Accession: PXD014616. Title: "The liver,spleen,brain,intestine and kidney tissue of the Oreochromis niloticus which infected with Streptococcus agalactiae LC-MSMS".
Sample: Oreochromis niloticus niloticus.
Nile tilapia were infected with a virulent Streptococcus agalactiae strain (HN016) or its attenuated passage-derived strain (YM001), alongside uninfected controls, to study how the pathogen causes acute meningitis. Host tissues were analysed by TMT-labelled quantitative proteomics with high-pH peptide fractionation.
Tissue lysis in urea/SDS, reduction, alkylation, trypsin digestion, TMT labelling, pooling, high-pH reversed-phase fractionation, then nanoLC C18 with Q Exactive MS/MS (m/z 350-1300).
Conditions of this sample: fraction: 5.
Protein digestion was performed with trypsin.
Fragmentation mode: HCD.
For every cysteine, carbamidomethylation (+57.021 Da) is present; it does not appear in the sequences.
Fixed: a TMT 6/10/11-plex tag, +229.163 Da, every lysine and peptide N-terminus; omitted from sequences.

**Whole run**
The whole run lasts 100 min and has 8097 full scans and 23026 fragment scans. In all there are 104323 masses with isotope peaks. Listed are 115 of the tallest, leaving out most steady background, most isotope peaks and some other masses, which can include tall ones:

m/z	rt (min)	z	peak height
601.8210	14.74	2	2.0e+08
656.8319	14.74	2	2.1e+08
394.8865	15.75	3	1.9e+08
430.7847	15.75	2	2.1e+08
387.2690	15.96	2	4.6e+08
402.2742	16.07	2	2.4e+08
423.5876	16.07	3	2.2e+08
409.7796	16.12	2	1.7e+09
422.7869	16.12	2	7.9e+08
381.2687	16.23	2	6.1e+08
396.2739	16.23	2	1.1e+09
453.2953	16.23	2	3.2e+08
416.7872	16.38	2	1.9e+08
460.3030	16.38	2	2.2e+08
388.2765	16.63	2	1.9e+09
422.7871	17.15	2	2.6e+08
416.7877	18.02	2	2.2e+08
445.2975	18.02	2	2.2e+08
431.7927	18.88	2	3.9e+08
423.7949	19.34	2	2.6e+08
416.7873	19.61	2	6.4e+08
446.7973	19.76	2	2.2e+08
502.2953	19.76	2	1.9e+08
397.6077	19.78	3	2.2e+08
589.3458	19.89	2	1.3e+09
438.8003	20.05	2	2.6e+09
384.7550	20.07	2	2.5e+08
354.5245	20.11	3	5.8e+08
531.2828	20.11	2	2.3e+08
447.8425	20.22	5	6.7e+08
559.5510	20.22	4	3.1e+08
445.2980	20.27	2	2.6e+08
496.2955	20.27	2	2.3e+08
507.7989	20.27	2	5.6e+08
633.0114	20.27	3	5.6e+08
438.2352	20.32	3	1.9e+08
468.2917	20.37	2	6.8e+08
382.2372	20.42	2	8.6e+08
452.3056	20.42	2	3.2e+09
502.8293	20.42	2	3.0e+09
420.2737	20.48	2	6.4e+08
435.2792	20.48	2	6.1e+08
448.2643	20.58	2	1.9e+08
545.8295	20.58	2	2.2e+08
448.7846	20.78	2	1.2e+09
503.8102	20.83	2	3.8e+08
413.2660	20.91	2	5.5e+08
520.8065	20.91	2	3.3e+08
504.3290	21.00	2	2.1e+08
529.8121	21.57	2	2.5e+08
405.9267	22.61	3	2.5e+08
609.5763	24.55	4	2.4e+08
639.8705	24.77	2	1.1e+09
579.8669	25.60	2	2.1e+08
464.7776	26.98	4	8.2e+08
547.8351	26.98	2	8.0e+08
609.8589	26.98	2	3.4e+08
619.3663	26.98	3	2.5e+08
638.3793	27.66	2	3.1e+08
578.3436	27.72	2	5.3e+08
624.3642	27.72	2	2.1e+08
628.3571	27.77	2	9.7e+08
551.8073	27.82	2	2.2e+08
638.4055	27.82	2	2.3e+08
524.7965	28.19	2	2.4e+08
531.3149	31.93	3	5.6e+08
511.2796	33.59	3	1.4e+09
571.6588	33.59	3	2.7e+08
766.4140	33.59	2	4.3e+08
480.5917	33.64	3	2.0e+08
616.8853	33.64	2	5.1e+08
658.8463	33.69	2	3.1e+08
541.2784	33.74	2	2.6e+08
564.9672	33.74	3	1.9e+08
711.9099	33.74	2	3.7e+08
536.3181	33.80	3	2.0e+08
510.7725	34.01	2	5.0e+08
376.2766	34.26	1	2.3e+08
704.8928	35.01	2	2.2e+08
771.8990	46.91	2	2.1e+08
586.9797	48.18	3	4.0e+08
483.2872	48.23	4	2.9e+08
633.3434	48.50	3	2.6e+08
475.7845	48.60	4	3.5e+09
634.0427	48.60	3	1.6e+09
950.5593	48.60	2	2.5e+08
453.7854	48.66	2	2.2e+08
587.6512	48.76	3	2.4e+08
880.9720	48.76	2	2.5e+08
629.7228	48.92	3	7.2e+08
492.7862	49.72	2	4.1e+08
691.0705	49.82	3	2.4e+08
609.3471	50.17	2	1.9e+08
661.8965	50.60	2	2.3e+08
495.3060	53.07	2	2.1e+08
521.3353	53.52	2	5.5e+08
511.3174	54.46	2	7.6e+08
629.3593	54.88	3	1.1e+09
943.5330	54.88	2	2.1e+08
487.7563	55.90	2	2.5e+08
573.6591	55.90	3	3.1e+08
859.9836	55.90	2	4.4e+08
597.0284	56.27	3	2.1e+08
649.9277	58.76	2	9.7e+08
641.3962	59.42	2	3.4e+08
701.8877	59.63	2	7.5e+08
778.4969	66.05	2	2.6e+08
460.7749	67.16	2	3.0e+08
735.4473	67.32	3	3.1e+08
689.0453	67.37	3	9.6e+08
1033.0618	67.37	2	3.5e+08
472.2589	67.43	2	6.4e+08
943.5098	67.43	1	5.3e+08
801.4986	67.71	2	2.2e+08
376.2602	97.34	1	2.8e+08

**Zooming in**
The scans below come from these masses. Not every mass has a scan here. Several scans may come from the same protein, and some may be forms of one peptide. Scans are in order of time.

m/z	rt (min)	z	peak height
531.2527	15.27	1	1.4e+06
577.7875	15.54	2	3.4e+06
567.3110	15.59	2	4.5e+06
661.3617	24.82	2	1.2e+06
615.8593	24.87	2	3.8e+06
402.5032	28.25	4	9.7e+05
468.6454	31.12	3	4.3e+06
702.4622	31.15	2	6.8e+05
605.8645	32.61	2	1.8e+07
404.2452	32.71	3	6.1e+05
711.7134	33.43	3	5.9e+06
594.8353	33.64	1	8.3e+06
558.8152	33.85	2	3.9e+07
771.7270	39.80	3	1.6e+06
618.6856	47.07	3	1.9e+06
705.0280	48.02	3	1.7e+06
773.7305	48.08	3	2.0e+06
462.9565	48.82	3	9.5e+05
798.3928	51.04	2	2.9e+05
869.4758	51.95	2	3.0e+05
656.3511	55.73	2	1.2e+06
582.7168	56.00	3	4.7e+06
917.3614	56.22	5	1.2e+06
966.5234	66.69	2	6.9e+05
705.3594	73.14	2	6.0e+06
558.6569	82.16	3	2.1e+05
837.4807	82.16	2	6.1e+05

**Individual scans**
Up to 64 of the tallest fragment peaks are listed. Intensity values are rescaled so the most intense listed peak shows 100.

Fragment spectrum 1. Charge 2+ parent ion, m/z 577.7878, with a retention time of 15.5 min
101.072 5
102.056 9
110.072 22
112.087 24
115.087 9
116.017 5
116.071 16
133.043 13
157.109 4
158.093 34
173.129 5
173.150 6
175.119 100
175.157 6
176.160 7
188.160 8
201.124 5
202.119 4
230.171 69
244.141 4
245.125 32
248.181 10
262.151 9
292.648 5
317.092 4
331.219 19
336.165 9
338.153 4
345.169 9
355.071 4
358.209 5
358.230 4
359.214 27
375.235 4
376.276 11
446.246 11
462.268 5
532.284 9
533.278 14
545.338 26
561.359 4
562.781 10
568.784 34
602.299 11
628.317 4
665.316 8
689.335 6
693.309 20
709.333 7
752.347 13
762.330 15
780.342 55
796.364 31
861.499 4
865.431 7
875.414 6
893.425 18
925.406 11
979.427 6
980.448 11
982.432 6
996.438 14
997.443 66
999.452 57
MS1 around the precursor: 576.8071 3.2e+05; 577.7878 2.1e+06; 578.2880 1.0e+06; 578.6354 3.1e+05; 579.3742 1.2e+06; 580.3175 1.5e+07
Annotation:
| m/z | ion |
|---|---|
| 175.12 | y1 +R |
| 262.15 | y2 +S |
| 375.24 | y3 +I |
| 462.27 | y4 +S |
| 709.33 | y6 +SC |
| 796.36 | y7 +S |
| 359.21 | b1 +E |
| 446.25 | b2 +S |
| 533.28 | b3 +S |
| 693.31 | b4 +C |
| 780.34 | b5 +S |
| 893.43 | b6 +I |
| 157.11 | y1-H2O |
| 158.09 | y1-NH3 |
| 244.14 | y2-H2O |
| 245.13 | y2-NH3 |
| 358.21 | y3-NH3 |
| 762.33 | b5-H2O |
| 875.41 | b6-H2O |
| 331.22 | a1 |
| 665.32 | a4 |
| 752.35 | a5 |
| 865.43 | a6 |
| 568.78 | precursor-H2O²⁺ |
| 173.13 | SI-CO internal |
| 201.12 | SI internal |
| 102.06 | E immonium |
| 112.09 | R-NH3 immonium |
| 133.04 | C(cam) immonium |
| 230.17 | cleaved tag |
Sequences that fit:
1. ESSCSISR	high
Source protein: Docking protein 2 (dok2, I3IW93)

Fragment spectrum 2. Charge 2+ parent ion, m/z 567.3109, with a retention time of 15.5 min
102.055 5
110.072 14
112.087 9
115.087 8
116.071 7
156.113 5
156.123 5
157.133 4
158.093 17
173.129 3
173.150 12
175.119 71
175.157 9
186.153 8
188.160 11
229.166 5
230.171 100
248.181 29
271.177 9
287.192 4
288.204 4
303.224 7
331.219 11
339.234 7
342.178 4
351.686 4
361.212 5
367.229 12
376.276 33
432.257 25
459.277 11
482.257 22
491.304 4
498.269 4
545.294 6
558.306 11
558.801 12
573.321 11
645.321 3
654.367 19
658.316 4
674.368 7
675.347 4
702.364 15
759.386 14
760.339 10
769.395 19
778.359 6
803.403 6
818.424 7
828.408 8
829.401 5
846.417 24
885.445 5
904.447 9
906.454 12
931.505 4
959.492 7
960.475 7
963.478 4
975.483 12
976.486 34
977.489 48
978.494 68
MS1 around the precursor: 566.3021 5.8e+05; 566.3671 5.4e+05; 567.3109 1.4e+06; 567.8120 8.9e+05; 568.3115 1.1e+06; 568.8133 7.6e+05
Annotation:
| m/z | ion |
|---|---|
| 175.12 | y1 +R |
| 288.20 | y2 +L |
| 432.26 | y4 +GS |
| 675.35 | y6 +NE |
| 803.40 | y7 +Q |
| 331.22 | b1 +T |
| 459.28 | b2 +Q |
| 573.32 | b3 +N |
| 702.36 | b4 +E |
| 759.39 | b5 +G |
| 846.42 | b6 +S |
| 158.09 | y1-NH3 |
| 271.18 | y2-NH3 |
| 658.32 | y6-NH3 |
| 828.41 | b6-H2O |
| 303.22 | a1 |
| 674.37 | a4 |
| 818.42 | a6 |
| 558.31 | precursor-H2O²⁺ |
| 558.80 | precursor-NH3²⁺ |
| 102.06 | E immonium |
| 112.09 | R-NH3 immonium |
| 230.17 | cleaved tag |
Sequences that fit:
1. TQNEGSLR	high
Source protein: Guanine nucleotide-binding protein-like 3 (GNL3, I3KT91)

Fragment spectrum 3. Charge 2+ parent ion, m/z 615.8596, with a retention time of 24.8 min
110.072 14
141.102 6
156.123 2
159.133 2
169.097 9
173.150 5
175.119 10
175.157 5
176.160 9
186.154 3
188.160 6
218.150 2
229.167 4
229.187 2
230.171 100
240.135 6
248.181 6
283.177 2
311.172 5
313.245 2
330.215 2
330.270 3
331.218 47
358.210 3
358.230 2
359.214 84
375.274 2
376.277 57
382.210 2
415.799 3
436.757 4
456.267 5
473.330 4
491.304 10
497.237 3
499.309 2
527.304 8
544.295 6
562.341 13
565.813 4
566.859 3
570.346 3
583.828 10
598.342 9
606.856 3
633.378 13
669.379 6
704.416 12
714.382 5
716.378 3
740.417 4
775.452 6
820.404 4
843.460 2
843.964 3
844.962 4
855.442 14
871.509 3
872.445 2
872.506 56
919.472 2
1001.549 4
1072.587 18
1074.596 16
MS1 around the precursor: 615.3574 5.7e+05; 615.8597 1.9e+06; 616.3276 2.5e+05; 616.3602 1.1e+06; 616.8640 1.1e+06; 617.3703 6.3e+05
Annotation:
| m/z | ion |
|---|---|
| 376.28 | y1 +K |
| 491.30 | y2 +D |
| 562.34 | y3 +A |
| 633.38 | y4 +A |
| 704.42 | y5 +A |
| 775.45 | y6 +A |
| 872.51 | y7 +P |
| 436.76 | y7²⁺ |
| 359.21 | b1 +E |
| 456.27 | b2 +P |
| 527.30 | b3 +A |
| 598.34 | b4 +A |
| 669.38 | b5 +A |
| 740.42 | b6 +A |
| 855.44 | b7 +D |
| 331.22 | a1 |
| 499.31 | a3 |
| 570.35 | a4 |
| 606.86 | precursor-H2O²⁺ |
| 141.10 | PA-CO internal |
| 169.10 | PA internal |
| 240.14 | PAA internal |
| 311.17 | PAAA internal |
| 382.21 | PAAAA internal |
| 497.24 | PAAAAD internal |
| 230.17 | cleaved tag |
Sequences that fit:
1. EPAAAADK	high
Source protein: Neurofilament heavy polypeptide (si:dkey-56m19.5, I3KXS4)

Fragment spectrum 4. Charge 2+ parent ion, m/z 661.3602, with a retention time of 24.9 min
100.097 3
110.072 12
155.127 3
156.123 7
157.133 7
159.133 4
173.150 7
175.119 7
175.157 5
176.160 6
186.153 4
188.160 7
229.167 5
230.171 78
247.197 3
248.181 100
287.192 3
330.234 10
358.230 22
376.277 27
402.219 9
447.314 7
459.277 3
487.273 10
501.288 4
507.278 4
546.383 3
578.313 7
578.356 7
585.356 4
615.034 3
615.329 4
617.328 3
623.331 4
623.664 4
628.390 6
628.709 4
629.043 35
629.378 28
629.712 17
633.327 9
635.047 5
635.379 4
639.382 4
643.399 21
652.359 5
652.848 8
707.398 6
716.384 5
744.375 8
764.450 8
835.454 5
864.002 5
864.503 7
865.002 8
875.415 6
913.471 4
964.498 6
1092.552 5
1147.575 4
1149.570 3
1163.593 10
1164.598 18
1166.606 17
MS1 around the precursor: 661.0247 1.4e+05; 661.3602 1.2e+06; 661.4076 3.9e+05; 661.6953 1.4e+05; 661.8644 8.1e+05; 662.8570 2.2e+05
Annotation:
| m/z | ion |
|---|---|
| 376.28 | y1 +K |
| 447.31 | y2 +A |
| 578.36 | y3 +M |
| 707.40 | y4 +E |
| 835.45 | y5 +Q |
| 964.50 | y6 +E |
| 358.23 | b1 +Q |
| 487.27 | b2 +E |
| 615.33 | b3 +Q |
| 744.38 | b4 +E |
| 875.42 | b5 +M |
| 330.23 | a1 |
| 459.28 | a2 |
| 716.38 | a4 |
| 652.36 | precursor-H2O²⁺ |
| 652.85 | precursor-NH3²⁺ |
| 230.17 | cleaved tag |
Sequences that fit:
1. QEQEMAK	fairly high
Source protein: Cysteine--tRNA ligase, cytoplasmic (CARS1, A0A669CC93)

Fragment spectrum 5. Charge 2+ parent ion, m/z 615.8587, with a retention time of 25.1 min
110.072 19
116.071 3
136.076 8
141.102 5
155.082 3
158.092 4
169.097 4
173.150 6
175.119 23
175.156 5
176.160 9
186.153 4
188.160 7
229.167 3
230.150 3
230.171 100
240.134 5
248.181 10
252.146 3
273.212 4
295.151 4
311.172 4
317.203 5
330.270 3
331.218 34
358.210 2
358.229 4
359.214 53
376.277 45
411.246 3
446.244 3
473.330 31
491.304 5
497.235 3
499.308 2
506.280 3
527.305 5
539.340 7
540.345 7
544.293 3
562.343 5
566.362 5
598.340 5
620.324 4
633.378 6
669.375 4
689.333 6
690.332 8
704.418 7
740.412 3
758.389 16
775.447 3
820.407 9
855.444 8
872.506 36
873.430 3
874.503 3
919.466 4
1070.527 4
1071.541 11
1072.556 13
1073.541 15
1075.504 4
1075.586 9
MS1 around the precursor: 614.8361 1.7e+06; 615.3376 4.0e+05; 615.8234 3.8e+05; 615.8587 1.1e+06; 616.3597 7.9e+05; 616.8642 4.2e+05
The same precursor as scan 3 and at about the same time. Shared peaks include scan 3's b7, y1, y2, y3, y4, y5, y6 and y7.
Annotation:
| m/z | ion |
|---|---|
| 376.28 | y1 +K |
| 491.30 | y2 +D |
| 562.34 | y3 +A |
| 633.38 | y4 +A |
| 704.42 | y5 +A |
| 775.45 | y6 +A |
| 872.51 | y7 +P |
| 359.21 | b1 +E |
| 527.31 | b3 +PA |
| 598.34 | b4 +A |
| 669.38 | b5 +A |
| 740.41 | b6 +A |
| 855.44 | b7 +D |
| 331.22 | a1 |
| 499.31 | a3 |
| 240.13 | PAA internal |
| 311.17 | PAAA internal |
| 497.24 | PAAAAD internal |
| 230.17 | cleaved tag |
Sequences that fit:
1. EPAAAADK	high
Source protein: Neurofilament heavy polypeptide (si:dkey-56m19.5, I3KXS4)

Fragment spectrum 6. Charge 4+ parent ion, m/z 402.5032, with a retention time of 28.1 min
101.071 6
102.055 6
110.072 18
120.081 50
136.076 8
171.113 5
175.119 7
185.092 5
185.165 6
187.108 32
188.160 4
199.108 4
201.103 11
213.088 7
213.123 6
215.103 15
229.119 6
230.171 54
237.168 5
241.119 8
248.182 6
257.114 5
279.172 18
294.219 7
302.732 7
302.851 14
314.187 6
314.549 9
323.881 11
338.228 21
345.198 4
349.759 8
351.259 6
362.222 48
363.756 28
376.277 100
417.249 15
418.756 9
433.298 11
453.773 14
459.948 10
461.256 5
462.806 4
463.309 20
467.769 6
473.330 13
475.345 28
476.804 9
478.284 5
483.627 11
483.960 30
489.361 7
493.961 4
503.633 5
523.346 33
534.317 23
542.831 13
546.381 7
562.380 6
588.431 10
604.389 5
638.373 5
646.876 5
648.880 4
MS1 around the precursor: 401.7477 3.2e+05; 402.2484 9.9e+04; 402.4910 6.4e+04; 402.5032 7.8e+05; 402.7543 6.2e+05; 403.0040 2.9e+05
Annotation:
| m/z | ion |
|---|---|
| 376.28 | y1 +K |
| 523.35 | y2 +F |
| 638.37 | y3 +D |
| 294.22 | b1²⁺ +K |
| 323.88 | b4³⁺ +RPE |
| 542.83 | b5²⁺ +D |
| 362.22 | b5³⁺ |
| 363.76 | b2-NH3²⁺ |
| 476.80 | b4-NH3²⁺ |
| 534.32 | b5-NH3²⁺ |
| 102.06 | E immonium |
| 120.08 | F immonium |
| 230.17 | cleaved tag |
Sequences that fit:
1. KRPEDFK	fairly high
Source protein: 3-phosphoinositide-dependent protein kinase 1 (PDPK1, A0A669BB78)

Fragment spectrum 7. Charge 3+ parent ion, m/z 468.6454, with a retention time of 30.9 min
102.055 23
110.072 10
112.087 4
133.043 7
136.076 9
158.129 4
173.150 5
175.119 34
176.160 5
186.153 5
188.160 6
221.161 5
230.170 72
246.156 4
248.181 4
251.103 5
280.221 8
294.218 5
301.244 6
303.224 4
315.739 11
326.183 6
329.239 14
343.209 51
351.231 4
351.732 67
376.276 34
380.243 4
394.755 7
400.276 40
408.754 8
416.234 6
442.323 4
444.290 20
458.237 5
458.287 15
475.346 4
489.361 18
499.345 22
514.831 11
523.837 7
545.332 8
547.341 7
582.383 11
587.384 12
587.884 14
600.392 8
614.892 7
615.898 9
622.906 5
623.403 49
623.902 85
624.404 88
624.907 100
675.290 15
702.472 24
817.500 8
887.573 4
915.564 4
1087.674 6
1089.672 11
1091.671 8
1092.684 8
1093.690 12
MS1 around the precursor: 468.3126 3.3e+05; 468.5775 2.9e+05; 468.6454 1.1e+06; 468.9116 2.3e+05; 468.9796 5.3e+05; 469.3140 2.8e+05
Annotation:
| m/z | ion |
|---|---|
| 376.28 | y1 +K |
| 489.36 | y2 +L |
| 702.47 | y5 +GGV |
| 817.50 | y6 +D |
| 294.22 | b1²⁺ +K |
| 351.73 | b2²⁺ +D |
| 380.24 | b3²⁺ +G |
| 408.75 | b4²⁺ +G |
| 915.56 | b5 +V |
| 458.29 | b5²⁺ |
| 514.83 | b6²⁺ +L |
| 887.57 | a5 |
| 230.17 | cleaved tag |
Sequences that fit:
1. KDGGVLK	high
Source protein: peptidylprolyl isomerase (FKBP4, I3KCV2)
Further peaks fit a co-eluting peptide: VAVTEGCDPAR, 3+, precursor 468.58. Ions: y1 175.12, y2 246.16, y3 343.21, b2 400.28, y4 458.24, b3 499.35, b4 600.39, y6 675.29

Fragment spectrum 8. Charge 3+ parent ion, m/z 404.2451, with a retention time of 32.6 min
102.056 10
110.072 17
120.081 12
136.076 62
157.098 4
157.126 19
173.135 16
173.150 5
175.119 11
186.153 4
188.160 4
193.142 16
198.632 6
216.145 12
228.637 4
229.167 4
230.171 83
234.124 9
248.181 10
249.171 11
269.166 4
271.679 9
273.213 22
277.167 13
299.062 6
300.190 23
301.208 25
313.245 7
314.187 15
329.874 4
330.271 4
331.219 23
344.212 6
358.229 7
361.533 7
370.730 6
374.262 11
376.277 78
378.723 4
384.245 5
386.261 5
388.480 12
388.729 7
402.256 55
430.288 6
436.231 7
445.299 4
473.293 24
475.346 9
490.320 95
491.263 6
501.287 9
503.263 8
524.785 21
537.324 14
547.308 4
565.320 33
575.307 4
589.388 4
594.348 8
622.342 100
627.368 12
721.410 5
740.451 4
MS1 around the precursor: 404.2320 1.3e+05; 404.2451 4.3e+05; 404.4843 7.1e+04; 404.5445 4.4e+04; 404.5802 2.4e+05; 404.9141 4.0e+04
Annotation:
| m/z | ion |
|---|---|
| 376.28 | y1 +K |
| 490.32 | y2 +N |
| 589.39 | y3 +V |
| 301.21 | b1 +A |
| 402.26 | b2 +T |
| 565.32 | b3 +Y |
| 622.34 | b4 +G |
| 721.41 | b5 +V |
| 473.29 | y2-NH3 |
| 384.25 | b2-H2O |
| 547.31 | b3-H2O |
| 273.21 | a1 |
| 374.26 | a2 |
| 537.32 | a3 |
| 594.35 | a4 |
| 157.10 | GV internal |
| 136.08 | Y immonium |
| 230.17 | cleaved tag |
Sequences that fit:
1. ATYGVNK	high
Source protein: Heterogeneous nuclear ribonucleoprotein U (HNRNPU, I3IY99)

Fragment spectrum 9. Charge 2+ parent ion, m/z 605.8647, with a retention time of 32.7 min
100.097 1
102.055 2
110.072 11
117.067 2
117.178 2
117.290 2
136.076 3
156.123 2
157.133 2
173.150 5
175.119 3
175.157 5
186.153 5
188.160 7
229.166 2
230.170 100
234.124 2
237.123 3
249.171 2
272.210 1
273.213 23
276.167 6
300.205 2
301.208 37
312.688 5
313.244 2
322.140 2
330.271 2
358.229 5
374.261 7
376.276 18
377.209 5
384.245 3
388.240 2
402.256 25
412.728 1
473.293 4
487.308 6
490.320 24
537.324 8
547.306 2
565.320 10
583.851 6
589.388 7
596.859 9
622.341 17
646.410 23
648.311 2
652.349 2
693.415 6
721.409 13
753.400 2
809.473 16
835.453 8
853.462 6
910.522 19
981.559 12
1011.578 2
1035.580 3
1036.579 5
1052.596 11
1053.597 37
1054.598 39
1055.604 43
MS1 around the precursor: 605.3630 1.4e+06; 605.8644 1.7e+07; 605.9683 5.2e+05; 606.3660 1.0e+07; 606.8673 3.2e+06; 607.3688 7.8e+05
The same neutral mass as scan 8, at another charge and at about the same time. The peaks in common include scan 8's b1, b2, b3, b4, b5, y1, y2 and y3.
Annotation:
| m/z | ion |
|---|---|
| 376.28 | y1 +K |
| 490.32 | y2 +N |
| 589.39 | y3 +V |
| 646.41 | y4 +G |
| 809.47 | y5 +Y |
| 910.52 | y6 +T |
| 301.21 | b1 +A |
| 402.26 | b2 +T |
| 565.32 | b3 +Y |
| 622.34 | b4 +G |
| 721.41 | b5 +V |
| 835.45 | b6 +N |
| 473.29 | y2-NH3 |
| 384.25 | b2-H2O |
| 547.31 | b3-H2O |
| 273.21 | a1 |
| 374.26 | a2 |
| 537.32 | a3 |
| 693.42 | a5 |
| 596.86 | precursor-H2O²⁺ |
| 322.14 | TYG internal |
| 136.08 | Y immonium |
| 230.17 | cleaved tag |
Sequences that fit:
1. ATYGVNK	high
Source protein: Heterogeneous nuclear ribonucleoprotein U (HNRNPU, I3IY99)

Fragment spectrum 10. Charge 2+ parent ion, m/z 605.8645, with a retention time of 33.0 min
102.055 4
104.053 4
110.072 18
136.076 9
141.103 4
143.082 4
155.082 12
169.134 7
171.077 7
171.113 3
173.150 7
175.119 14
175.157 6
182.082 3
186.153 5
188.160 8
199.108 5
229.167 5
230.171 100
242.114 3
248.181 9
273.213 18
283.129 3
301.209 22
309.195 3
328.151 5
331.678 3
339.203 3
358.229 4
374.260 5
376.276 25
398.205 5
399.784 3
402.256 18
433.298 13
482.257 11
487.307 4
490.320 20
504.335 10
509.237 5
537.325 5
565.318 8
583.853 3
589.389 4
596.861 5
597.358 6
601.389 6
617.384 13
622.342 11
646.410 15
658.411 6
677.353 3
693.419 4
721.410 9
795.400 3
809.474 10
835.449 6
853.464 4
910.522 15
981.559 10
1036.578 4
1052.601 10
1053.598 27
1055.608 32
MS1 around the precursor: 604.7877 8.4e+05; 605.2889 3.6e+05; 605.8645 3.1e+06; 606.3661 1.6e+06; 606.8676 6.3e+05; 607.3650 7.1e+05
The same precursor as scan 9 and at about the same time. The peaks in common include that scan's b5, b6, y1, y2, y3, y4, y5 and y6.
Annotation:
| m/z | ion |
|---|---|
| 376.28 | y1 +K |
| 490.32 | y2 +N |
| 589.39 | y3 +V |
| 646.41 | y4 +G |
| 809.47 | y5 +Y |
| 910.52 | y6 +T |
| 301.21 | b1 +A |
| 402.26 | b2 +T |
| 565.32 | b3 +Y |
| 622.34 | b4 +G |
| 721.41 | b5 +V |
| 835.45 | b6 +N |
| 273.21 | a1 |
| 374.26 | a2 |
| 537.33 | a3 |
| 693.42 | a5 |
| 596.86 | precursor-H2O²⁺ |
| 136.08 | Y immonium |
| 230.17 | cleaved tag |
| 597.36 | precursor-H2O²⁺+i |
Sequences that fit:
1. ATYGVNK	high
Source protein: Heterogeneous nuclear ribonucleoprotein U (HNRNPU, I3IY99)

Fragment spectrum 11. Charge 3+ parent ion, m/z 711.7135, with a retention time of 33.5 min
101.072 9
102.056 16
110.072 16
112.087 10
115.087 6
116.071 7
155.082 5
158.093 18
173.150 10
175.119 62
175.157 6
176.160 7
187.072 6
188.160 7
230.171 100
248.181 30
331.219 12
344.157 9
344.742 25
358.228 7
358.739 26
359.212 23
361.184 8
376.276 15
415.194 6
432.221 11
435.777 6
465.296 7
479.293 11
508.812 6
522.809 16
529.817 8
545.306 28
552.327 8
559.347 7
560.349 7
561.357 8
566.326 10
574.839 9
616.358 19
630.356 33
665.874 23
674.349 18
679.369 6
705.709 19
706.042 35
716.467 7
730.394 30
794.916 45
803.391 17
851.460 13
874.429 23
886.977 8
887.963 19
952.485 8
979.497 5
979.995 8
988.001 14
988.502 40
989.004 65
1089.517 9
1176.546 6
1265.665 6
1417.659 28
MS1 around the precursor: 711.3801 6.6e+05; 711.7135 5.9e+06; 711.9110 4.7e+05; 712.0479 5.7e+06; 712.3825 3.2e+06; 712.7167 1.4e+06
Annotation:
| m/z | ion |
|---|---|
| 175.12 | y1 +R |
| 361.18 | y3 +GE |
| 432.22 | y4 +A |
| 545.31 | y5 +L |
| 674.35 | y6 +E |
| 803.39 | y7 +E |
| 874.43 | y8 +A |
| 1089.52 | y10 +SQ |
| 1176.55 | y11 +S |
| 1417.66 | y14 +PGS |
| 887.96 | y15²⁺ +K |
| 359.21 | b1 +E |
| 716.47 | b2 +K |
| 358.74 | b2²⁺ |
| 435.78 | b4²⁺ +PG |
| 479.29 | b5²⁺ +S |
| 522.81 | b6²⁺ +S |
| 566.33 | b7²⁺ +S |
| 630.36 | b8²⁺ +Q |
| 665.87 | b9²⁺ +A |
| 730.39 | b10²⁺ +E |
| 794.92 | b11²⁺ +E |
| 851.46 | b12²⁺ +L |
| 886.98 | b13²⁺ +A |
| 158.09 | y1-NH3 |
| 344.16 | y3-NH3 |
| 415.19 | y4-NH3 |
| 331.22 | a1 |
| 705.71 | precursor-H2O³⁺ |
| 706.04 | precursor-NH3³⁺ |
| 155.08 | PG internal |
| 187.07 | GE internal |
| 101.07 | Q immonium |
| 102.06 | E immonium |
| 112.09 | R-NH3 immonium |
| 230.17 | cleaved tag |
Sequences that fit:
1. EKPGSSSQAEELAGER	high
Source protein: E3 ubiquitin protein ligase (RNF20, I3JB88)

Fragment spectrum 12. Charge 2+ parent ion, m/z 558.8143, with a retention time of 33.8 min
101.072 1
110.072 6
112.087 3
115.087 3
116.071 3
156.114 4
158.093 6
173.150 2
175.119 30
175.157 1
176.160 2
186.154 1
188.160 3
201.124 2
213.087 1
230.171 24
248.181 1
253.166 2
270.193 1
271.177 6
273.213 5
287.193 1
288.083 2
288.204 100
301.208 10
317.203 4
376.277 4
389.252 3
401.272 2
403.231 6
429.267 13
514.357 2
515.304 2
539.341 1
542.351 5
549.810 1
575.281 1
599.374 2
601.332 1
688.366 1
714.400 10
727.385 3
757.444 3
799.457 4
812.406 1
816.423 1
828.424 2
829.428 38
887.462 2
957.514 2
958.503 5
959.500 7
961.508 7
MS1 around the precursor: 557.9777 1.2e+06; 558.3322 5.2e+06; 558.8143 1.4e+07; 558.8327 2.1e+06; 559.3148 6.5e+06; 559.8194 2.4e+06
Annotation:
| m/z | ion |
|---|---|
| 175.12 | y1 +R |
| 288.20 | y2 +I |
| 403.23 | y3 +D |
| 575.28 | y5 +GD |
| 688.37 | y6 +L |
| 816.42 | y7 +Q |
| 301.21 | b1 +A |
| 429.27 | b2 +Q |
| 542.35 | b3 +L |
| 599.37 | b4 +G |
| 714.40 | b5 +D |
| 829.43 | b6 +D |
| 158.09 | y1-NH3 |
| 270.19 | y2-H2O |
| 271.18 | y2-NH3 |
| 812.41 | b6-NH3 |
| 273.21 | a1 |
| 401.27 | a2 |
| 514.36 | a3 |
| 549.81 | precursor-H2O²⁺ |
| 288.08 | GDD internal |
| 101.07 | Q immonium |
| 112.09 | R-NH3 immonium |
| 230.17 | cleaved tag |
Sequences that fit:
1. AQLGDDIR	high
Source protein: Trafficking from ER to golgi regulator (TFG, A0A669BJ96)

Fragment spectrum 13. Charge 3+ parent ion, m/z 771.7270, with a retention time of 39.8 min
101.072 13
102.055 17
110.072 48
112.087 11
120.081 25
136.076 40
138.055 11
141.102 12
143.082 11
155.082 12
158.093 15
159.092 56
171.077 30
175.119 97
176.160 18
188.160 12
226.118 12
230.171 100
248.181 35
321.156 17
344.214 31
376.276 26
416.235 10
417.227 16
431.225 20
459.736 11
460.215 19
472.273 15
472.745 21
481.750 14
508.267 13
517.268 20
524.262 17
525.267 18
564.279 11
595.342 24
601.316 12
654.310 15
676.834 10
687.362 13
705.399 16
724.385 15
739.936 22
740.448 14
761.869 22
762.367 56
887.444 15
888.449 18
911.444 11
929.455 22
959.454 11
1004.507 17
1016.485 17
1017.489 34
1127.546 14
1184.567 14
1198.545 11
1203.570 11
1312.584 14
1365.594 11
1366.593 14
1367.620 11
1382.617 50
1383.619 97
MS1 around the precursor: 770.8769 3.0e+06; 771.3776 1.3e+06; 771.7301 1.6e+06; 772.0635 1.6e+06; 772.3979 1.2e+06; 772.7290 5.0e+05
Annotation:
| m/z | ion |
|---|---|
| 175.12 | y1 +R |
| 1004.51 | y9 |
| 595.34 | b3 +LHD |
| 724.39 | b4 +E |
| 431.23 | b5²⁺ +H |
| 481.75 | b6²⁺ +T |
| 517.27 | b7²⁺ +A |
| 158.09 | y1-NH3 |
| 472.75 | b6-H2O²⁺ |
| 508.27 | b7-H2O²⁺ |
| 102.06 | E immonium |
| 110.07 | H immonium |
| 112.09 | R-NH3 immonium |
| 136.08 | Y immonium |
| 230.17 | cleaved tag |
Sequences that fit:
1. LHDEHTAYLANDEVTTVR	medium
Source protein: Dynamin-like GTPase OPA1, mitochondrial (OPA1, I3J341), if the peptide is right
Further peaks fit a co-eluting peptide: NQSQAEEWYR, 2+, precursor 770.38. Ions: b2 472.27, y3 524.26, b4 687.36, b6 887.44, b7 1016.49

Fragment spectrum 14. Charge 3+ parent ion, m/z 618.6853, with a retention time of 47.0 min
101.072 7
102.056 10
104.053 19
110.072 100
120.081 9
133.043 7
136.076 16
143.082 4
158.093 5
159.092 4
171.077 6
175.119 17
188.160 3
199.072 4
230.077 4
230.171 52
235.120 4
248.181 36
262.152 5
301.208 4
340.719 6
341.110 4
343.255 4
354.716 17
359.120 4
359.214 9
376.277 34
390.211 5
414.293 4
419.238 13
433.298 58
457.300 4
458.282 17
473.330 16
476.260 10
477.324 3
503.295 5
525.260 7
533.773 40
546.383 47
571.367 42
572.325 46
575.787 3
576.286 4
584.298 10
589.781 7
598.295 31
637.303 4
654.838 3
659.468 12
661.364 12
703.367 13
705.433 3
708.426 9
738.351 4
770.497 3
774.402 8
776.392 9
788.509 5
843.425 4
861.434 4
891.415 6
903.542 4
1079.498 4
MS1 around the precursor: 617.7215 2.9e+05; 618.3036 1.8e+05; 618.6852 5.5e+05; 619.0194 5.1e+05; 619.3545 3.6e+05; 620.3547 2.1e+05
Annotation:
| m/z | ion |
|---|---|
| 376.28 | y1 +K |
| 433.30 | y2 +G |
| 546.38 | y3 +I |
| 659.47 | y4 +I |
| 788.51 | y5 +E |
| 903.54 | y6 +D |
| 359.21 | b1 +E |
| 458.28 | b2 +V |
| 571.37 | b3 +L |
| 708.43 | b4 +H |
| 354.72 | b4²⁺ |
| 419.24 | b5²⁺ +E |
| 476.26 | b6²⁺ +N |
| 533.77 | b7²⁺ +D |
| 598.30 | b8²⁺ +E |
| 654.84 | b9²⁺ +I |
| 770.50 | y5-H2O |
| 525.26 | b7-NH3²⁺ |
| 589.78 | b8-NH3²⁺ |
| 230.08 | ND internal |
| 341.11 | END-H2O internal |
| 359.12 | END internal |
| 102.06 | E immonium |
| 110.07 | H immonium |
| 230.17 | cleaved tag |
Sequences that fit:
1. EVLHENDEIIGK	high
Source protein: ATPase H+ transporting accessory protein 1b (LOC100700971, I3KI82)
Further peaks fit a co-eluting peptide: LNDMASTDDGTLQSR, 3+, precursor 618.31. Ions: y1 175.12, y2 262.15, y3 390.21, b2 457.30, y4 503.30, b3 572.33, y6 661.36, b4 703.37, b5 774.40, y7 776.39, b6 861.43, y8 891.42, y10 1079.50

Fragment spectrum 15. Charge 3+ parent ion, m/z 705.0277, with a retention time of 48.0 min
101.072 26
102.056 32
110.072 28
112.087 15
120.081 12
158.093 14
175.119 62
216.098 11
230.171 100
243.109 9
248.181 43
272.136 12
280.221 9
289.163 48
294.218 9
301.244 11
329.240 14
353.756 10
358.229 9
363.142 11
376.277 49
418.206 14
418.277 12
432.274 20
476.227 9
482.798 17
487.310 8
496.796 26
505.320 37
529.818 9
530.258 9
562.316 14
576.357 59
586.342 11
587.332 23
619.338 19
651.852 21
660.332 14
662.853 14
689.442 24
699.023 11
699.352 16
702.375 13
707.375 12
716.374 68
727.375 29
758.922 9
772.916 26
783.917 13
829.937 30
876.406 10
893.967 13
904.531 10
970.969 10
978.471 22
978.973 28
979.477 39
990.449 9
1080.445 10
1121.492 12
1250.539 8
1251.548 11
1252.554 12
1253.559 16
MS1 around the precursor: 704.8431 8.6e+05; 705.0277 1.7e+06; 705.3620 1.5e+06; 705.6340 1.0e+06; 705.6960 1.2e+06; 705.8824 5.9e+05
Annotation:
| m/z | ion |
|---|---|
| 175.12 | y1 +R |
| 289.16 | y2 +N |
| 418.21 | y3 +E |
| 660.33 | y5 +LE |
| 876.41 | y7 +SE |
| 990.45 | y8 +N |
| 1121.49 | y9 +M |
| 1250.54 | y10 +E |
| 294.22 | b1²⁺ +K |
| 432.27 | b3²⁺ +FE |
| 496.80 | b4²⁺ +E |
| 562.32 | b5²⁺ +M |
| 619.34 | b6²⁺ +N |
| 662.85 | b7²⁺ +S |
| 727.38 | b8²⁺ +E |
| 783.92 | b9²⁺ +L |
| 158.09 | y1-NH3 |
| 272.14 | y2-NH3 |
| 699.02 | precursor-H2O³⁺ |
| 699.35 | precursor-NH3³⁺ |
| 102.06 | E immonium |
| 112.09 | R-NH3 immonium |
| 120.08 | F immonium |
| 230.17 | cleaved tag |
| 1251.55 | y10+i |
| 1252.55 | y10+2i |
| 1253.56 | y10+3i |
Sequences that fit:
1. KFEEMNSELEENR	high
Source protein: E3 ubiquitin protein ligase (RNF20, I3JB88)

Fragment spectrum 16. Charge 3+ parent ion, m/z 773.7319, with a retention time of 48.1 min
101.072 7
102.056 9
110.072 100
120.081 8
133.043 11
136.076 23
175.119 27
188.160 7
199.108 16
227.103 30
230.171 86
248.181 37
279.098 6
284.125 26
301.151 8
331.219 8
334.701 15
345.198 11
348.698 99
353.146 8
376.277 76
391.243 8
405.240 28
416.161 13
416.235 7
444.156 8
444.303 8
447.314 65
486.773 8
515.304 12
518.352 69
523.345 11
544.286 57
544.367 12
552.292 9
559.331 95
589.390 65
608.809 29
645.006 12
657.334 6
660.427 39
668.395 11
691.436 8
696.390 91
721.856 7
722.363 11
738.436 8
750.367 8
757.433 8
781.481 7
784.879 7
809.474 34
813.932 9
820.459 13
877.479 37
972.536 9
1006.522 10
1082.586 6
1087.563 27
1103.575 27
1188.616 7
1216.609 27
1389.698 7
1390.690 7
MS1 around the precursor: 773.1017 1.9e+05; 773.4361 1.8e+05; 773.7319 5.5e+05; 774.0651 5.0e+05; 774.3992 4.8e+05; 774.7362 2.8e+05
Annotation:
| m/z | ion |
|---|---|
| 376.28 | y1 +K |
| 447.31 | y2 +A |
| 518.35 | y3 +A |
| 589.39 | y4 +A |
| 660.43 | y5 +A |
| 820.46 | y6 +C |
| 877.48 | y7 +G |
| 1006.52 | y8 +E |
| 1103.58 | y9 +P |
| 552.29 | y9²⁺ |
| 331.22 | b1 +T |
| 444.30 | b2 +L |
| 559.33 | b3 +D |
| 696.39 | b4 +H |
| 348.70 | b4²⁺ |
| 809.47 | b5 +I |
| 405.24 | b5²⁺ |
| 972.54 | b6 +Y |
| 486.77 | b6²⁺ |
| 1087.56 | b7 +D |
| 544.29 | b7²⁺ |
| 1216.61 | b8 +E |
| 608.81 | b8²⁺ |
| 657.33 | b9²⁺ +P |
| 721.86 | b10²⁺ +E |
| 750.37 | b11²⁺ +G |
| 668.40 | a4 |
| 781.48 | a5 |
| 1188.62 | a8 |
| 199.11 | EP-CO internal |
| 227.10 | EP internal |
| 279.10 | YD internal |
| 284.13 | PEG internal |
| 444.16 | PEGC internal |
| 102.06 | E immonium |
| 110.07 | H immonium |
| 133.04 | C(cam) immonium |
| 136.08 | Y immonium |
| 230.17 | cleaved tag |
| 722.36 | b10²⁺+i |
Sequences that fit:
1. TLDHIYDEPEGCAAAAK	high
Source protein: Docking protein 2 (dok2, I3IW93)

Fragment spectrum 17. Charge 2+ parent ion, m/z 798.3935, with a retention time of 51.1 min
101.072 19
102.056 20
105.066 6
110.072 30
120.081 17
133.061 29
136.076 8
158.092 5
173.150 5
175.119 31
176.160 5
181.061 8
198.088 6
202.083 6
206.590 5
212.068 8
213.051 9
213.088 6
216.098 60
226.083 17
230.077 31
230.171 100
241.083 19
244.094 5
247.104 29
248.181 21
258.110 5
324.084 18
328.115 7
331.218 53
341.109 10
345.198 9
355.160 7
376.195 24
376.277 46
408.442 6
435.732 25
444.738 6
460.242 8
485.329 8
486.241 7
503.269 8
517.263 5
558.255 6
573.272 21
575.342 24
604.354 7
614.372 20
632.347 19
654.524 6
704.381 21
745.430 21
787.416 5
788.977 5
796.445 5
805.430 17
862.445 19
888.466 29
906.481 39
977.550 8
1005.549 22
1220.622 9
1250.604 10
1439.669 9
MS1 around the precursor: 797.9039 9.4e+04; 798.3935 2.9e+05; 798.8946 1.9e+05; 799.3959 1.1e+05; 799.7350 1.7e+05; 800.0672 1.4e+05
Annotation:
| m/z | ion |
|---|---|
| 133.06 | y1 +N |
| 247.10 | y2 +N |
| 331.22 | b1 +T |
| 575.34 | b3 +PF |
| 704.38 | b4 +E |
| 805.43 | b5 +T |
| 906.48 | b6 +T |
| 1005.55 | b7 +V |
| 230.08 | y2-NH3 |
| 787.42 | b5-H2O |
| 888.47 | b6-H2O |
| 977.55 | a7 |
| 101.07 | Q immonium |
| 102.06 | E immonium |
| 120.08 | F immonium |
| 230.17 | cleaved tag |
Sequences that fit:
1. TPFETTVSQENN	high
Source protein: Cysteine dioxygenase (CDO1, I3KAR4)

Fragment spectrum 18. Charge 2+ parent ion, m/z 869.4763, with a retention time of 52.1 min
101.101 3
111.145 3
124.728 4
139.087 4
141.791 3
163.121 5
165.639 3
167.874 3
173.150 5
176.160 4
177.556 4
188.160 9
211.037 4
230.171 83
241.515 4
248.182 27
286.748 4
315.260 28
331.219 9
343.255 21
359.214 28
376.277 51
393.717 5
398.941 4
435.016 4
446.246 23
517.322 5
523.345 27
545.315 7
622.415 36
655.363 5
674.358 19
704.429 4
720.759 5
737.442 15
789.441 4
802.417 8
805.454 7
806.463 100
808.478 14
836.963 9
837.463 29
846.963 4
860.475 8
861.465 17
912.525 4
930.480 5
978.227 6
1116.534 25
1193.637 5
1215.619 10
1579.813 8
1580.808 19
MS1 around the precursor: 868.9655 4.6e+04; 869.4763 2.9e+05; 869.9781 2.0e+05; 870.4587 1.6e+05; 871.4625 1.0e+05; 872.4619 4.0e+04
Annotation:
| m/z | ion |
|---|---|
| 376.28 | y1 +K |
| 523.35 | y2 +F |
| 622.42 | y3 +V |
| 737.44 | y4 +D |
| 808.48 | y5 +A |
| 1193.64 | y8 +EQQ |
| 359.21 | b1 +E |
| 446.25 | b2 +S |
| 545.32 | b3 +V |
| 674.36 | b4 +E |
| 802.42 | b5 +Q |
| 930.48 | b6 +Q |
| 1116.53 | b8 +AD |
| 1215.62 | b9 +V |
| 331.22 | a1 |
| 517.32 | a3 |
| 860.48 | precursor-H2O²⁺ |
| 230.17 | cleaved tag |
Sequences that fit:
1. ESVEQQADVFK	high
Source protein: Dynamin-like GTPase OPA1, mitochondrial (OPA1, I3J341)

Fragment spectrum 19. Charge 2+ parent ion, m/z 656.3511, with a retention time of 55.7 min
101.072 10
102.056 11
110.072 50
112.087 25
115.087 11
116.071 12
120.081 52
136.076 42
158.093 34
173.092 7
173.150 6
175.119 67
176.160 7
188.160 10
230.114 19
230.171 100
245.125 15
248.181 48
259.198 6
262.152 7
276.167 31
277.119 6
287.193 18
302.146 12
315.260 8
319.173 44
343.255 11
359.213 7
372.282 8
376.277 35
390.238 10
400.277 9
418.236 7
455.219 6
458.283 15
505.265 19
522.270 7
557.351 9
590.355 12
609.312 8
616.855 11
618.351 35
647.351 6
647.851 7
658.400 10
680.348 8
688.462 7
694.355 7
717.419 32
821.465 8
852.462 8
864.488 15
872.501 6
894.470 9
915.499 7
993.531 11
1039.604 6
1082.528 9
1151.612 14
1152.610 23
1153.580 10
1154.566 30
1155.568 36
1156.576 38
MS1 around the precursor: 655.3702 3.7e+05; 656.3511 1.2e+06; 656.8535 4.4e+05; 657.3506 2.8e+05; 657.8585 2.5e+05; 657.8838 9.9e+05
Annotation:
| m/z | ion |
|---|---|
| 175.12 | y1 +R |
| 262.15 | y2 +S |
| 319.17 | y3 +G |
| 694.36 | y6 +VFE |
| 894.47 | y8 +SI |
| 287.19 | b1 +G |
| 418.24 | b2 +M |
| 505.27 | b3 +S |
| 618.35 | b4 +I |
| 717.42 | b5 +V |
| 864.49 | b6 +F |
| 993.53 | b7 +E |
| 158.09 | y1-NH3 |
| 245.13 | y2-NH3 |
| 302.15 | y3-NH3 |
| 259.20 | a1 |
| 390.24 | a2 |
| 590.36 | a4 |
| 647.35 | precursor-H2O²⁺ |
| 102.06 | E immonium |
| 112.09 | R-NH3 immonium |
| 120.08 | F immonium |
| 230.17 | cleaved tag |
| 647.85 | precursor-H2O²⁺+i |
Sequences that fit:
1. GMSIVFEGSR	high
Source protein: protein-histidine N-methyltransferase (SETD3, A0A669B1H1)

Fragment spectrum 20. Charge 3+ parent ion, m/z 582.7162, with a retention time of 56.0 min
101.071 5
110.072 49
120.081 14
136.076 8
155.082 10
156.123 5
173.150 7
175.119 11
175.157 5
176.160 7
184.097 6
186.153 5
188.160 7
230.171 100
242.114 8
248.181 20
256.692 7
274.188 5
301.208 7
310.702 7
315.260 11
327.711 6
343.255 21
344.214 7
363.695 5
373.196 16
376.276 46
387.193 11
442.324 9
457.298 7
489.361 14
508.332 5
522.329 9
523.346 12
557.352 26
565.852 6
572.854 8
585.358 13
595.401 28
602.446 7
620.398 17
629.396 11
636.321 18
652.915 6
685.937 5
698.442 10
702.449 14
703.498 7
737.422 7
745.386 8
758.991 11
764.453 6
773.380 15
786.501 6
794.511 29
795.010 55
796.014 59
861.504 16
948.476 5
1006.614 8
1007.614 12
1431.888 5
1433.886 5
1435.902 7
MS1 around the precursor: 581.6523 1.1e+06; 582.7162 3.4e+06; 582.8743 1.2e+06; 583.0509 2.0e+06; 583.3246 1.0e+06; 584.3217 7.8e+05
Annotation:
| m/z | ion |
|---|---|
| 376.28 | y1 +K |
| 489.36 | y2 +L |
| 602.45 | y3 +L |
| 703.50 | y4 +T |
| 595.40 | y6²⁺ +KE |
| 652.92 | y7²⁺ +D |
| 702.45 | y8²⁺ +V |
| 343.26 | b1 +L |
| 442.32 | b2 +V |
| 557.35 | b3 +D |
| 522.33 | b5²⁺ +KE |
| 572.85 | b6²⁺ +T |
| 629.40 | b7²⁺ +L |
| 685.94 | b8²⁺ +L |
| 315.26 | a1 |
| 230.17 | cleaved tag |
Sequences that fit:
1. LVDKETLLK	high
Source protein: Cysteine--tRNA ligase, cytoplasmic (CARS1, A0A669CC93)

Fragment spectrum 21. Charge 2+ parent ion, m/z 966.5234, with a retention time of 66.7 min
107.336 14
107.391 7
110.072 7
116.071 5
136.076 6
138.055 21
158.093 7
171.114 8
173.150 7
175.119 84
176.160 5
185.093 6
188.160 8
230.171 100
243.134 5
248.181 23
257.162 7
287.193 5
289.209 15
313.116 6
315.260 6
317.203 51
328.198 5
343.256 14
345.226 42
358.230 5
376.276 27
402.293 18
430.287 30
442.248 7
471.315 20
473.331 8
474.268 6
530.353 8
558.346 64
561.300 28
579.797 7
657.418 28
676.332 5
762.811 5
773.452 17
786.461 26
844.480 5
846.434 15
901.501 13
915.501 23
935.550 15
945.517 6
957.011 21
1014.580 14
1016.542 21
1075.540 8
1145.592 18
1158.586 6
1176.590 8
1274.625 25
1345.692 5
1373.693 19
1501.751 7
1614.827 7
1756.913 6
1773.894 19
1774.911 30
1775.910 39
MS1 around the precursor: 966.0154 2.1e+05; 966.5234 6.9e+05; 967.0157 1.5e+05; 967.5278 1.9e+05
Annotation:
| m/z | ion |
|---|---|
| 175.12 | y1 +R |
| 345.23 | y3 +AV |
| 474.27 | y4 +E |
| 773.45 | y7 +SVL |
| 1016.54 | y10 +GGE |
| 1145.59 | y11 +E |
| 1274.63 | y12 +E |
| 1373.69 | y13 +V |
| 1501.75 | y14 +Q |
| 1614.83 | y15 +L |
| 317.20 | b1 +S |
| 430.29 | b2 +L |
| 558.35 | b3 +Q |
| 657.42 | b4 +V |
| 786.46 | b5 +E |
| 915.50 | b6 +E |
| 1158.59 | b9 +GGE |
| 1756.91 | b15 |
| 158.09 | y1-NH3 |
| 257.16 | y2-NH3 |
| 328.20 | y3-NH3 |
| 289.21 | a1 |
| 402.29 | a2 |
| 530.35 | a3 |
| 957.01 | precursor-H2O²⁺ |
| 171.11 | AV internal |
| 243.13 | LE internal |
| 230.17 | cleaved tag |
Sequences that fit:
1. SLQVEEGGESVLEAVR isolated at M+1	high
Source protein: Guanine nucleotide-binding protein-like 3 (GNL3, I3KT91)

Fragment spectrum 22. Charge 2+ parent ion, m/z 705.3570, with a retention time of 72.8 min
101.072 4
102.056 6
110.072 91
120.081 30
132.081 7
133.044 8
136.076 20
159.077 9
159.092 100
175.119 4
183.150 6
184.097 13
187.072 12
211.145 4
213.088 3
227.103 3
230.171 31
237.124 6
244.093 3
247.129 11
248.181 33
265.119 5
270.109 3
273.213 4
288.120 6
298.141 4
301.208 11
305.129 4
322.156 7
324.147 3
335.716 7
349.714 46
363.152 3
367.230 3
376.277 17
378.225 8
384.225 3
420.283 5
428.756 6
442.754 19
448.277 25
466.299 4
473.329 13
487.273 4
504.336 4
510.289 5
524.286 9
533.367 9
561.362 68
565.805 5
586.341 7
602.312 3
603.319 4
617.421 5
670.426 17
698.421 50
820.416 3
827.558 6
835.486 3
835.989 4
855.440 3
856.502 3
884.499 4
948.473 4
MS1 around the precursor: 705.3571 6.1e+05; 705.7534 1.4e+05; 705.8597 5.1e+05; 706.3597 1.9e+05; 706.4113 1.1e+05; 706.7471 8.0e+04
Annotation: none made
Sequences that fit: no confident match

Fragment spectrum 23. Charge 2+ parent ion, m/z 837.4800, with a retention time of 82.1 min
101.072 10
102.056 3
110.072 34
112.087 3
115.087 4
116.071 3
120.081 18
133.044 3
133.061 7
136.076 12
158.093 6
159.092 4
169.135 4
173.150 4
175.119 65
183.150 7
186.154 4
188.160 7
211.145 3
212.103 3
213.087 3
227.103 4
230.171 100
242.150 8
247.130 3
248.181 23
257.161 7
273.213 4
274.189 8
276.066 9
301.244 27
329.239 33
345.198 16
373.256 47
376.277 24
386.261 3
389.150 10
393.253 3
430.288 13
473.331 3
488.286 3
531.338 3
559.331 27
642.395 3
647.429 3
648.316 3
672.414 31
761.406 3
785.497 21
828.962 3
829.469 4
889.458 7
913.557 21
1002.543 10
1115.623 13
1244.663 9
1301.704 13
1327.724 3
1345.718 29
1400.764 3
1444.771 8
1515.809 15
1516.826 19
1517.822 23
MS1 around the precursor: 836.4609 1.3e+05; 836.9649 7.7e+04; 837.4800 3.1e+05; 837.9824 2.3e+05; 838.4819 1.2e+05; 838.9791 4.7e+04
Annotation:
| m/z | ion |
|---|---|
| 175.12 | y1 +R |
| 274.19 | y2 +V |
| 373.26 | y3 +V |
| 488.29 | y4 +D |
| 648.32 | y5 +C |
| 761.41 | y6 +L |
| 889.46 | y7 +Q |
| 1002.54 | y8 +L |
| 1115.62 | y9 +L |
| 1244.66 | y10 +E |
| 1345.72 | y11 +T |
| 329.24 | b1 +V |
| 430.29 | b2 +T |
| 559.33 | b3 +E |
| 672.41 | b4 +L |
| 785.50 | b5 +L |
| 913.56 | b6 +Q |
| 1301.70 | b9 +LCD |
| 1400.76 | b10 +V |
| 158.09 | y1-NH3 |
| 257.16 | y2-NH3 |
| 301.24 | a1 |
| 531.34 | a3 |
| 828.96 | precursor-NH3²⁺ |
| 242.15 | LQ internal |
| 276.07 | CD internal |
| 389.15 | LCD internal |
| 101.07 | Q immonium |
| 102.06 | E immonium |
| 112.09 | R-NH3 immonium |
| 133.04 | C(cam) immonium |
| 230.17 | cleaved tag |
| 829.47 | precursor-NH3²⁺+i |
Sequences that fit:
1. VTELLQLCDVVR	high
Source protein: Cysteine--tRNA ligase, cytoplasmic (CARS1, A0A669CC93)

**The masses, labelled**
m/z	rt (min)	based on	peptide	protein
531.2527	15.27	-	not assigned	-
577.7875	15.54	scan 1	ESSCSISR	dok2
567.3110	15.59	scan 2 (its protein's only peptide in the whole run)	TQNEGSLR	GNL3 (rests on one peptide)
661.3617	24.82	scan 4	QEQEMAK	CARS1
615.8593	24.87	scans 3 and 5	EPAAAADK	si:dkey-56m19.5
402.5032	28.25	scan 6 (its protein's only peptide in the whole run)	KRPEDFK	PDPK1 (rests on one peptide)
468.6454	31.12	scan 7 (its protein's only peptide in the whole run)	KDGGVLK	FKBP4 (rests on one peptide)
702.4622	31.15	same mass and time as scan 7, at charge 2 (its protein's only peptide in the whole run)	KDGGVLK	FKBP4 (rests on one peptide)
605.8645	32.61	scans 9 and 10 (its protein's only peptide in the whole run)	ATYGVNK	HNRNPU (rests on one peptide)
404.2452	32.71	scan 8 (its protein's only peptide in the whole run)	ATYGVNK	HNRNPU (rests on one peptide)
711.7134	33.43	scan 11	EKPGSSSQAEELAGER	RNF20
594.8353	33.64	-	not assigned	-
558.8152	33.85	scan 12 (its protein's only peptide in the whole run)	AQLGDDIR	TFG (rests on one peptide)
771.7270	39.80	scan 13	LHDEHTAYLANDEVTTVR (uncertain)	OPA1, if the peptide is right
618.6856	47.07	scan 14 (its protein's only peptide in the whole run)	EVLHENDEIIGK	ATPase H+ transporting accessory protein 1b (I3KI82) (rests on one peptide)
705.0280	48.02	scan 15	KFEEMNSELEENR	RNF20
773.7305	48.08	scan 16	TLDHIYDEPEGCAAAAK	dok2
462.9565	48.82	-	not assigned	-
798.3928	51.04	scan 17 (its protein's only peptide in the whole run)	TPFETTVSQENN	CDO1 (rests on one peptide)
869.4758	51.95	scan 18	ESVEQQADVFK	OPA1
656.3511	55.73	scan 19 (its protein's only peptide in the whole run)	GMSIVFEGSR	SETD3 (rests on one peptide)
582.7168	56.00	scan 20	LVDKETLLK	CARS1
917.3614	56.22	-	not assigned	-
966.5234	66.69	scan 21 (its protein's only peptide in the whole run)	SLQVEEGGESVLEAVR isolated at M+1	GNL3 (rests on one peptide)
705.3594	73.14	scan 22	not assigned	-
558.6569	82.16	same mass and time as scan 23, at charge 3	VTELLQLCDVVR	CARS1
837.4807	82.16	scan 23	VTELLQLCDVVR	CARS1

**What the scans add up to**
- Scans 1 and 16: 2 peptides of Docking protein 2 (dok2, I3IW93). These scans cover residues 32-39 and 531-547 of its 650 residues.
- Scans 2 and 21: 2 peptides of Guanine nucleotide-binding protein-like 3 (GNL3, I3KT91). These scans cover residues 257-264 and 332-347 of its 556 residues.
- Scans 4, 20 and 23: 3 peptides of Cysteine--tRNA ligase, cytoplasmic (CARS1, A0A669CC93). These scans cover residues 692-703, 726-734 and 758-764 of its 831 residues.
- Scans 11 and 15: 2 peptides of E3 ubiquitin protein ligase (RNF20, I3JB88). These scans cover residues 337-349 and 651-666 of its 1031 residues.